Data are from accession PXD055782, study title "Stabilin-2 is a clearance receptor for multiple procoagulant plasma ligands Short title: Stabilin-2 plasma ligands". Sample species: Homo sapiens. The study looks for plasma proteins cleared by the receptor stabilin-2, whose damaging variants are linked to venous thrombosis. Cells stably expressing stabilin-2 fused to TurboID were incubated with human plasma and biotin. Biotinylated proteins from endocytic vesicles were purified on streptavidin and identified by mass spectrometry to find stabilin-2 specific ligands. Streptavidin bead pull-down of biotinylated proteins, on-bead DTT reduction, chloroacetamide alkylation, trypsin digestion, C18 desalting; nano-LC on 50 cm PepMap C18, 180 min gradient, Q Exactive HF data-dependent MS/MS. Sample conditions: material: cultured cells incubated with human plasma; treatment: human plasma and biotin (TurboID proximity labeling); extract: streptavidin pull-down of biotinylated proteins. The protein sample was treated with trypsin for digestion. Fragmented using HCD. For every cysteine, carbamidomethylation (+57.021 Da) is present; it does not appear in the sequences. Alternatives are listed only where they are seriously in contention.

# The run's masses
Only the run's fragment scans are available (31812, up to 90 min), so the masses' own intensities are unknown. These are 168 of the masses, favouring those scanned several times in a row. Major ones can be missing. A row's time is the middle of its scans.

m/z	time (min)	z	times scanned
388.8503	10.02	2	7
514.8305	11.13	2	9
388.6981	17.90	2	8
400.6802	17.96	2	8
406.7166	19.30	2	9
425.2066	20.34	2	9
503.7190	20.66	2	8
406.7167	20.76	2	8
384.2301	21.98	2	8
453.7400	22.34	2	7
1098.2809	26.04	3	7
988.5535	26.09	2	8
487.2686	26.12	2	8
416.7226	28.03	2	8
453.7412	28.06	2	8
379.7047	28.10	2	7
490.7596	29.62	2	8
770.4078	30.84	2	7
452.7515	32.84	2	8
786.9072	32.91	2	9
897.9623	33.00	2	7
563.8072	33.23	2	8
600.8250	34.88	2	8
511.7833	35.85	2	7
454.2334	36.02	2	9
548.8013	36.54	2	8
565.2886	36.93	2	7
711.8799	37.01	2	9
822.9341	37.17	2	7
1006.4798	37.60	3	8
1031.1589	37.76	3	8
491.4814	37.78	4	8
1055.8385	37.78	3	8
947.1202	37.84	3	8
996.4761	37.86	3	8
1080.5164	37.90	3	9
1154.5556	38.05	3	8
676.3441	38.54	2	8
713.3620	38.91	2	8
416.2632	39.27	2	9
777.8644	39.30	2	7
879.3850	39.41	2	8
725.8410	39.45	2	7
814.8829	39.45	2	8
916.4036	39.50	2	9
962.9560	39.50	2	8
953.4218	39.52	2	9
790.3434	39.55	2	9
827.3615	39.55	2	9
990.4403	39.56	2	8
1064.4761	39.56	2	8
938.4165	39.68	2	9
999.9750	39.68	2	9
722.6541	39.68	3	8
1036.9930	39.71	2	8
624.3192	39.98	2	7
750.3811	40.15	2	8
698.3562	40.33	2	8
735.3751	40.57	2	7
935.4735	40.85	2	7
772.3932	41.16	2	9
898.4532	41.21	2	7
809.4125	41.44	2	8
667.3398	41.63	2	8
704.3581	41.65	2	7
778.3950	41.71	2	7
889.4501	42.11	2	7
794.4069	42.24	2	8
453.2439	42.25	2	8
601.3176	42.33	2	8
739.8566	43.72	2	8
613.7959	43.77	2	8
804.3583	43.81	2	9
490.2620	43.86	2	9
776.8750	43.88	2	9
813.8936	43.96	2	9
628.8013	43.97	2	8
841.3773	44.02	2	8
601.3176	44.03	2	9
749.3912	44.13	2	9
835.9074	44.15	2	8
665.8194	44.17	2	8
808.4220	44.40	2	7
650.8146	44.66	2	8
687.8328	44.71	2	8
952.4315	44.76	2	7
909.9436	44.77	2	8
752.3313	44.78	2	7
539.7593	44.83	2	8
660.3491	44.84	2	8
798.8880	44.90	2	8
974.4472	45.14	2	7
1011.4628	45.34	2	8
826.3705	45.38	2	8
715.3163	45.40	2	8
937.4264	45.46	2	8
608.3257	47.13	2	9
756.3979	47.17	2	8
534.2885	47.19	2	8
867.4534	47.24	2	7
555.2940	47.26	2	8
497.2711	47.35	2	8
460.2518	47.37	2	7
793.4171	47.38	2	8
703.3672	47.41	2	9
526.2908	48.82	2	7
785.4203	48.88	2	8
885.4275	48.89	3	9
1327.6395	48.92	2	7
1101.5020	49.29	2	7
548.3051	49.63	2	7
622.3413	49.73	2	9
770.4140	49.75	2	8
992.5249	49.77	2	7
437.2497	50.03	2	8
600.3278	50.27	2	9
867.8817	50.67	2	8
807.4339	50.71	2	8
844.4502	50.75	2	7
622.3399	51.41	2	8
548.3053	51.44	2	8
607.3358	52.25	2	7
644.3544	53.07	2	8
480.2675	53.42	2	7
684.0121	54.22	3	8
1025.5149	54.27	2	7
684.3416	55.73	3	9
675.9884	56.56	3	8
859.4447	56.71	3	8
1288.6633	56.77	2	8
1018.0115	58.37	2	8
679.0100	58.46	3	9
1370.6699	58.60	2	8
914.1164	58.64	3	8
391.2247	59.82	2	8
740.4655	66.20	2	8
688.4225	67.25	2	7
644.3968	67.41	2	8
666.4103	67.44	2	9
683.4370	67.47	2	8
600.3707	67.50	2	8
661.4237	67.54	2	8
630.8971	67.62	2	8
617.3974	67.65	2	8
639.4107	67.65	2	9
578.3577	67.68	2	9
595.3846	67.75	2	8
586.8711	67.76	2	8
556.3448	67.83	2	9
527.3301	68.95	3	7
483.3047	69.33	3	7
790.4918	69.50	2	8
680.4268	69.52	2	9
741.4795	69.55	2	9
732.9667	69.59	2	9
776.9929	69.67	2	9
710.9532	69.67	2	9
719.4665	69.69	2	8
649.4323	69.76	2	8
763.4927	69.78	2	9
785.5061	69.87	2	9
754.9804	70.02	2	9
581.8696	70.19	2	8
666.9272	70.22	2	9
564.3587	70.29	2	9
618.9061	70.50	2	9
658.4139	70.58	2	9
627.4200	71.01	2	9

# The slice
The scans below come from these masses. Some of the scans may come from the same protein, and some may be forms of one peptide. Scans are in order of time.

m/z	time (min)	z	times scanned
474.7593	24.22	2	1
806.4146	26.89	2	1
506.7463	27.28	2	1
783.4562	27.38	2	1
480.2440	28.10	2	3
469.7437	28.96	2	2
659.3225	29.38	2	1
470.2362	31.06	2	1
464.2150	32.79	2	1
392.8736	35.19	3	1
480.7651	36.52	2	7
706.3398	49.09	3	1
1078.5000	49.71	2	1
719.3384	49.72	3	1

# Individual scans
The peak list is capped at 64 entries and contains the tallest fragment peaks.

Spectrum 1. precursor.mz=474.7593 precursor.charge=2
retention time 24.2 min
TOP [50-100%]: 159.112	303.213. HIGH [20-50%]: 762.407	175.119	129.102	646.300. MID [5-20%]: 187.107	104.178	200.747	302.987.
Leading candidate: SVSEKDKR
Reliability: 0.75
From: E3 ubiquitin-protein ligase RBBP6 (RBBP6, Q7Z6E9), if the peptide is right
Peak annotations: 175.119 = y1, 303.213 = y2, 762.407 = y6, 187.107 = b2, 646.300 = b6, 159.112 = a2

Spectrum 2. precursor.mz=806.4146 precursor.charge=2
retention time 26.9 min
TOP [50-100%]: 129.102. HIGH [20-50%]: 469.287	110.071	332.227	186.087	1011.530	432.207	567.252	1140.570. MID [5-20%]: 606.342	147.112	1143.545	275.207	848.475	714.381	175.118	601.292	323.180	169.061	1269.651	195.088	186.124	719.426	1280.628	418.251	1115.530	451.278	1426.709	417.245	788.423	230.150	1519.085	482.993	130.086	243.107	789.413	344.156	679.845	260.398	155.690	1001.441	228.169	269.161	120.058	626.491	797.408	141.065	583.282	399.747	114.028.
Leading candidate: GQGTKEYEIHHGKK
Reliability: 0.99
From: DnaJ homolog subfamily C member 10 (DNAJC10, Q8IXB1)
Peak annotations: 147.112 = y1, 275.207 = y2, 332.227 = y3, 469.287 = y4, 606.342 = y5, 719.426 = y6, 848.475 = y7, 1011.530 = y8, 1140.570 = y9, 186.087 = b2, 243.107 = b3, 344.156 = b4, 601.292 = b6, 1143.545 = b10, 129.102 = y1-18, 130.086 = y1-17, 451.278 = y4-18, 169.061 = b2-17, 583.282 = b6-18, 797.408 = p-18^2, 186.124 = internal-GK, 195.088 = internal-HG, 230.150 = internal-TK, 323.180 = internal-HGK, 110.071 = immonium H

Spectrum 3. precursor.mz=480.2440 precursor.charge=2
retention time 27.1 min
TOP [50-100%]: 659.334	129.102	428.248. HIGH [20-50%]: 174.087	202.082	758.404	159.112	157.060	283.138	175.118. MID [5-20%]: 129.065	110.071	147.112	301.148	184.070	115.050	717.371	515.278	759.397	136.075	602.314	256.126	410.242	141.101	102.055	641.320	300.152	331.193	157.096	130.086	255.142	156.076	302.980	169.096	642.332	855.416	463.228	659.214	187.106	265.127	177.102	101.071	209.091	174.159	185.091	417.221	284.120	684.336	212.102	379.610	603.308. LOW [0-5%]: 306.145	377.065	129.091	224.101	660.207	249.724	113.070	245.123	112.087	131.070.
Leading candidate: NSVGSSPPSK
Reliability: 0.99
From: Leukemia inhibitory factor receptor (LIFR, P42702)
Peak annotations: 147.112 = y1, 331.193 = y3, 428.248 = y4, 515.278 = y5, 602.314 = y6, 659.334 = y7, 758.404 = y8, 202.082 = b2, 301.148 = b3, 129.102 = y1-18, 130.086 = y1-17, 410.242 = y4-18, 641.320 = y7-18, 184.070 = b2-18, 283.138 = b3-18, 284.120 = b3-17, 174.087 = a2, 157.096 = internal-VG, 159.112 = internal-SV-28, 169.096 = internal-SV-18, 185.091 = internal-SP, 187.106 = internal-SV

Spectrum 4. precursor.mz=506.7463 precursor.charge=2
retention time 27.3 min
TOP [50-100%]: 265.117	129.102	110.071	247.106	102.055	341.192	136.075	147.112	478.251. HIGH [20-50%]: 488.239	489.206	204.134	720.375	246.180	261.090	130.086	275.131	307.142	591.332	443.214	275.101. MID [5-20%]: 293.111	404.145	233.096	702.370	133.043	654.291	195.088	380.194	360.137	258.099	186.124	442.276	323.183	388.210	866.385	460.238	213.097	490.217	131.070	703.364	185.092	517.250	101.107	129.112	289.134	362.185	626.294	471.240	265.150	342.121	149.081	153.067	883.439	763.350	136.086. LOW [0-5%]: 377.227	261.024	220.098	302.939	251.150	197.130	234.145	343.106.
Leading candidate: EYEIHHGK
Reliability: 0.99
From: DnaJ homolog subfamily C member 10 (DNAJC10, Q8IXB1)
Peak annotations: 147.112 = y1, 204.134 = y2, 341.192 = y3, 478.251 = y4, 591.332 = y5, 720.375 = y6, 883.439 = y7, 293.111 = b2, 866.385 = b7, 129.102 = y1-18, 130.086 = y1-17, 186.124 = y2-18, 323.183 = y3-18, 460.238 = y4-18, 702.370 = y6-18, 275.101 = b2-18, 404.145 = b3-18, 654.291 = b5-18, 102.055 = a1, 265.117 = a2, 195.088 = internal-HG, 251.150 = internal-IH, 380.194 = internal-EIH, 388.210 = internal-IHH, 517.250 = internal-EIHH, 101.107 = immonium K, 110.071 = immonium H, 136.075 = immonium Y

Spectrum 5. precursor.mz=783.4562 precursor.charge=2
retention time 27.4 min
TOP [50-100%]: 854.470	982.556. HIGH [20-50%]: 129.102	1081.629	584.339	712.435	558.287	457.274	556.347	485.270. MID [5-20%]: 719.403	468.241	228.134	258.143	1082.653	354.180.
Leading candidate: KENIVKPAKGPQEK
Reliability: 0.90
From: E3 ubiquitin-protein ligase RBBP6 (RBBP6, Q7Z6E9)
Peak annotations: 558.287 = y5, 854.470 = y8, 982.556 = y9, 1081.629 = y10, 719.403 = y13^2, 258.143 = b2, 485.270 = b4, 584.339 = b5, 712.435 = b6, 129.102 = y1-18, 354.180 = b3-18, 468.241 = b4-17, 457.274 = a4, 556.347 = a5, 228.134 = internal-NI

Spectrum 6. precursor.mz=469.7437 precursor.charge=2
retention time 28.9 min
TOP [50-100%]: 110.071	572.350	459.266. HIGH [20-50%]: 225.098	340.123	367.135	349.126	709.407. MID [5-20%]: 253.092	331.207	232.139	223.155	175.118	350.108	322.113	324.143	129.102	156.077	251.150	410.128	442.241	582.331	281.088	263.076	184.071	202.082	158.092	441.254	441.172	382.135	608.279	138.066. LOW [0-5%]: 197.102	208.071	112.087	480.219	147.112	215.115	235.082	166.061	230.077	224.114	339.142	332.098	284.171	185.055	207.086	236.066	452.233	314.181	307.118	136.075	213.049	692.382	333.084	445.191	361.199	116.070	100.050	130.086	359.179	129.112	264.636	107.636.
Leading candidate: NDHIQVGR
Reliability: 0.99
From: DnaJ homolog subfamily C member 10 (DNAJC10, Q8IXB1)
Peak annotations: 175.118 = y1, 232.139 = y2, 331.207 = y3, 459.266 = y4, 572.350 = y5, 709.407 = y6, 230.077 = b2, 367.135 = b3, 480.219 = b4, 608.279 = b5, 158.092 = y1-17, 215.115 = y2-17, 314.181 = y3-17, 441.254 = y4-18, 442.241 = y4-17, 692.382 = y6-17, 213.049 = b2-17, 349.126 = b3-18, 350.108 = b3-17, 202.082 = a2, 339.142 = a3, 223.155 = internal-HI-28, 225.098 = internal-DH-28, 251.150 = internal-HI, 253.092 = internal-DH, 110.071 = immonium H, 112.087 = immonium R-17, 129.112 = immonium R

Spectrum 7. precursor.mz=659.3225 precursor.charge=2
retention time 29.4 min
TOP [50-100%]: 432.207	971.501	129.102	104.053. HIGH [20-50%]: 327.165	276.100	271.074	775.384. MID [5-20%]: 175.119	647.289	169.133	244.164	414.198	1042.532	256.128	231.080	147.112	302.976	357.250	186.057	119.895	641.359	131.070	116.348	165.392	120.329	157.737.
Leading candidate: SGMAPVKYHGDR
Reliability: 0.90
From: DnaJ homolog subfamily C member 10 (DNAJC10, Q8IXB1)
Peak annotations: 175.119 = y1, 647.289 = y5, 775.384 = y6, 971.501 = y8, 1042.532 = y9, 276.100 = b3, 104.053 = immonium M

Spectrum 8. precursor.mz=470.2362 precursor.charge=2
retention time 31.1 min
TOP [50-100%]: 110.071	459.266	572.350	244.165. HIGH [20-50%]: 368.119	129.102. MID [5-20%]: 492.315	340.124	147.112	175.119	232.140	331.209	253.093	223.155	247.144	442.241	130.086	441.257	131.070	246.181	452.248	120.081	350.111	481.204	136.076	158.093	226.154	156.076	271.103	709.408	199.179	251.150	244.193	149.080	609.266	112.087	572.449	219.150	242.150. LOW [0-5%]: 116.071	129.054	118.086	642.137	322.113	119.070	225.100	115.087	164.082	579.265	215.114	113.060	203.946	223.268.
Against scan 6, this peptide measures about 0.99 Da heavier. Recurring here: scan 6's y1, y2, y3, y4, y5 and y6. Shifted by that mass: scan 6's b3 to 368.119, b4 to 481.204, b5 to 609.266.
Leading candidate: N[Deamidated]DHIQVGR
Reliability: 0.98
From: DnaJ homolog subfamily C member 10 (DNAJC10, Q8IXB1)
Peak annotations: 175.119 = y1, 232.140 = y2, 331.209 = y3, 459.266 = y4, 572.350 = y5, 709.408 = y6, 368.119 = b3, 481.204 = b4, 609.266 = b5, 158.093 = y1-17, 215.114 = y2-17, 441.257 = y4-18, 442.241 = y4-17, 350.111 = b3-18, 340.124 = a3, 223.155 = internal-HI-28, 225.100 = internal-DH-28, 242.150 = internal-IQ, 251.150 = internal-HI, 253.093 = internal-DH, 110.071 = immonium H, 112.087 = immonium R-17

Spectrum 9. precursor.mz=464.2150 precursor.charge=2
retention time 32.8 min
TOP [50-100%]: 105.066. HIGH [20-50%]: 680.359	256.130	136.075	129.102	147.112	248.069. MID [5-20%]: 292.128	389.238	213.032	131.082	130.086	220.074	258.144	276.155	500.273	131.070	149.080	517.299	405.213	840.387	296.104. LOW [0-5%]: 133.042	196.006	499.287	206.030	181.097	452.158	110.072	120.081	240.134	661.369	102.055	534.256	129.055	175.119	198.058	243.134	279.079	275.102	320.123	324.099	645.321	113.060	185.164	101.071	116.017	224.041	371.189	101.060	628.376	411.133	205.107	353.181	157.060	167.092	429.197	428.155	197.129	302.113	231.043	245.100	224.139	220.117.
Leading candidate: SCYQLEK
Reliability: 0.99
From: Leukemia inhibitory factor receptor (LIFR, P42702)
Peak annotations: 147.112 = y1, 276.155 = y2, 389.238 = y3, 517.299 = y4, 680.359 = y5, 840.387 = y6, 248.069 = b2, 411.133 = b3, 129.102 = y1-18, 130.086 = y1-17, 258.144 = y2-18, 499.287 = y4-18, 500.273 = y4-17, 220.074 = a2, 353.181 = internal-QLE-18, 371.189 = internal-QLE, 405.213 = internal-YQL, 452.158 = internal-CYQ, 534.256 = internal-YQLE, 101.071 = immonium Q, 102.055 = immonium E, 133.042 = immonium C(cam), 136.075 = immonium Y

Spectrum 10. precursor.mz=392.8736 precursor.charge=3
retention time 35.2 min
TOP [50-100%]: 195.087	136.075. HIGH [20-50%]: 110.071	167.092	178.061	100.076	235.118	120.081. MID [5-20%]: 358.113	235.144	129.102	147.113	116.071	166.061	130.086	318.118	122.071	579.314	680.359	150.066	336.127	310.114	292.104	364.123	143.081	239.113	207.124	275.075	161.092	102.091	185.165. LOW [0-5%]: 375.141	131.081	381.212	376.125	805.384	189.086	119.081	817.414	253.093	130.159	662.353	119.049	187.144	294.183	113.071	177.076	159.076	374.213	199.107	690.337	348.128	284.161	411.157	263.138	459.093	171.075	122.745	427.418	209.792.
Leading candidate: VYPHTPTSFK
Reliability: 0.99
From: Leukemia inhibitory factor receptor (LIFR, P42702)
Peak annotations: 147.113 = y1, 294.183 = y2, 381.212 = y3, 579.314 = y5, 680.359 = y6, 817.414 = y7, 263.138 = b2, 129.102 = y1-18, 130.086 = y1-17, 662.353 = y6-18, 235.144 = a2, 110.071 = immonium H, 120.081 = immonium F, 136.075 = immonium Y

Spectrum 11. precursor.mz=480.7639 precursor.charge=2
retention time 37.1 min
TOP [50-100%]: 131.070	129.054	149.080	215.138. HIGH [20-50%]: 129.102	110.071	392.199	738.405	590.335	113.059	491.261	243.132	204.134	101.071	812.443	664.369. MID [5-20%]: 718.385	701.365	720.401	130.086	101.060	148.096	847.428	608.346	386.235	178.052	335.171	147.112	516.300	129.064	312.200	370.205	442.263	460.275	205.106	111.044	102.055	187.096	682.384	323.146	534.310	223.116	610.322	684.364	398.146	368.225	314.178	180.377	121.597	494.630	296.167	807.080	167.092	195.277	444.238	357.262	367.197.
Leading candidate: IEQVVGMGK
Reliability: 0.99
From: Leukemia inhibitory factor receptor (LIFR, P42702)
Peak annotations: 147.112 = y1, 204.134 = y2, 335.171 = y3, 392.199 = y4, 491.261 = y5, 590.335 = y6, 718.385 = y7, 847.428 = y8, 243.132 = b2, 129.102 = y1-18, 130.086 = y1-17, 701.365 = y7-17, 608.346 = b6-18, 215.138 = a2, 101.071 = immonium Q, 102.055 = immonium E

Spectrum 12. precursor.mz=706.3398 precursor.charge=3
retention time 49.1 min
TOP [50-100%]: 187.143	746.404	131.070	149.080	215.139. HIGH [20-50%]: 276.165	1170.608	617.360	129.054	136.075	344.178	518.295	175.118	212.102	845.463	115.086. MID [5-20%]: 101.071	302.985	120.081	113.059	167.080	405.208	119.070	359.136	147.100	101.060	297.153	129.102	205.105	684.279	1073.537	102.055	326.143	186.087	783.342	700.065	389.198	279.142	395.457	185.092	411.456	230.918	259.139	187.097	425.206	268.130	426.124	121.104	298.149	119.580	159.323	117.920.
Leading candidate: TLEMNPCTPNNVEVLETR
Reliability: 0.99
From: Leukemia inhibitory factor receptor (LIFR, P42702)
Peak annotations: 175.118 = y1, 276.165 = y2, 405.208 = y3, 518.295 = y4, 617.360 = y5, 746.404 = y6, 845.463 = y7, 1170.608 = y10, 215.139 = b2, 344.178 = b3, 259.139 = y2-17, 187.143 = a2, 212.102 = internal-NP, 326.143 = internal-PNN, 359.136 = internal-PCT, 684.279 = internal-PCTPNN, 102.055 = immonium E

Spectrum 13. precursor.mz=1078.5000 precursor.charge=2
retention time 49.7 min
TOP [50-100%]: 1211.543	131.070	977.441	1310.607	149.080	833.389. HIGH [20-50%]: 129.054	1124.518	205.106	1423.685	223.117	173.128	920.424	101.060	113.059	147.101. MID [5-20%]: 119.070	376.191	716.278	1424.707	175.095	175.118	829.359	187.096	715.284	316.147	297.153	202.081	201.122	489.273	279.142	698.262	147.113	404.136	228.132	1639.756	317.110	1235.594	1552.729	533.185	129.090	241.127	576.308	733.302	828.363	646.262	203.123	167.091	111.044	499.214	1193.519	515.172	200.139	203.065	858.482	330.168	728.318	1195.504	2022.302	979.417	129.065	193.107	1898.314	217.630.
Leading candidate: SIDSNSEIVSFGSPCSINSR
Reliability: 0.99
From: Leukemia inhibitory factor receptor (LIFR, P42702)
Peak annotations: 175.118 = y1, 376.191 = y3, 489.273 = y4, 576.308 = y5, 833.389 = y7, 920.424 = y8, 977.441 = y9, 1124.518 = y10, 1211.543 = y11, 1310.607 = y12, 1423.685 = y13, 1552.729 = y14, 1639.756 = y15, 201.122 = b2, 316.147 = b3, 733.302 = b7, 1193.519 = y11-18, 499.214 = b5-18, 715.284 = b7-18, 716.278 = b7-17, 828.363 = b8-18, 829.359 = b8-17, 173.128 = a2, 200.139 = internal-IN-28, 202.081 = internal-SN, 203.065 = internal-DS, 228.132 = internal-IN, 317.110 = internal-DSN, 404.136 = internal-DSNS

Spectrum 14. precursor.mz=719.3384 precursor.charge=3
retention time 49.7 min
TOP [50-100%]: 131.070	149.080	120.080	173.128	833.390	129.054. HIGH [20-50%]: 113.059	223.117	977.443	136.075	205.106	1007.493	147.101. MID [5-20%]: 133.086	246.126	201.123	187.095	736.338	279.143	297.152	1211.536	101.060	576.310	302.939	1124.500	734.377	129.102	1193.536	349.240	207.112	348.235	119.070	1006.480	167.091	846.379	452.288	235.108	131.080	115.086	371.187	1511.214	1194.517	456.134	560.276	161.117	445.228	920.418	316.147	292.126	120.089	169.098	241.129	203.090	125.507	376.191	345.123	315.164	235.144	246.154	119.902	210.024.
Same neutral mass as scan 13, at another charge and at about the same time. The peaks in common include that scan's b3, y3, y5, y7, y8, y9, y10 and y11.
Leading candidate: SIDSNSEIVSFGSPCSINSR
Reliability: 0.99
From: Leukemia inhibitory factor receptor (LIFR, P42702)
Peak annotations: 376.191 = y3, 576.310 = y5, 736.338 = y6, 833.390 = y7, 920.418 = y8, 977.443 = y9, 1124.500 = y10, 1211.536 = y11, 201.123 = b2, 316.147 = b3, 846.379 = b8, 1193.536 = y11-18, 1194.517 = y11-17, 173.128 = a2, 292.126 = internal-SFG, 297.152 = internal-SIN-18, 315.164 = internal-SIN, 345.123 = internal-SPC, 120.080 = immonium F

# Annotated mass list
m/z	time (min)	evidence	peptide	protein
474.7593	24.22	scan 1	SVSEKDKR (uncertain)	RBBP6, if the peptide is right
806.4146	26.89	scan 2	GQGTKEYEIHHGKK	DNAJC10
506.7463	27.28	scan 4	EYEIHHGK	DNAJC10
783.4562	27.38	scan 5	KENIVKPAKGPQEK	RBBP6
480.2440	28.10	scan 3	NSVGSSPPSK	LIFR
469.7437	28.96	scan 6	NDHIQVGR	DNAJC10
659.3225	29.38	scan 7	SGMAPVKYHGDR	DNAJC10
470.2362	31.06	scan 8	N[Deamidated]DHIQVGR	DNAJC10
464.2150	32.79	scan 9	SCYQLEK	LIFR
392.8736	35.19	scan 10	VYPHTPTSFK	LIFR
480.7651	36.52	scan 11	IEQVVGMGK	LIFR
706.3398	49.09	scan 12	TLEMNPCTPNNVEVLETR	LIFR
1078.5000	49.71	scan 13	SIDSNSEIVSFGSPCSINSR	LIFR
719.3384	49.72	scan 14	SIDSNSEIVSFGSPCSINSR	LIFR

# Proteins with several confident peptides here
- Scans 2, 4, 6, 7 and 8: 4 peptides of DnaJ homolog subfamily C member 10 (DNAJC10, Q8IXB1). These scans cover residues 209-220, 393-400 and 425-438 of its 793 residues.
- Scans 3, 9, 10, 11, 12, 13 and 14: 6 peptides of Leukemia inhibitory factor receptor (LIFR, P42702). These scans cover residues 89-95, 431-440, 611-620, 633-641, 897-914 and 1047-1066 of its 1097 residues.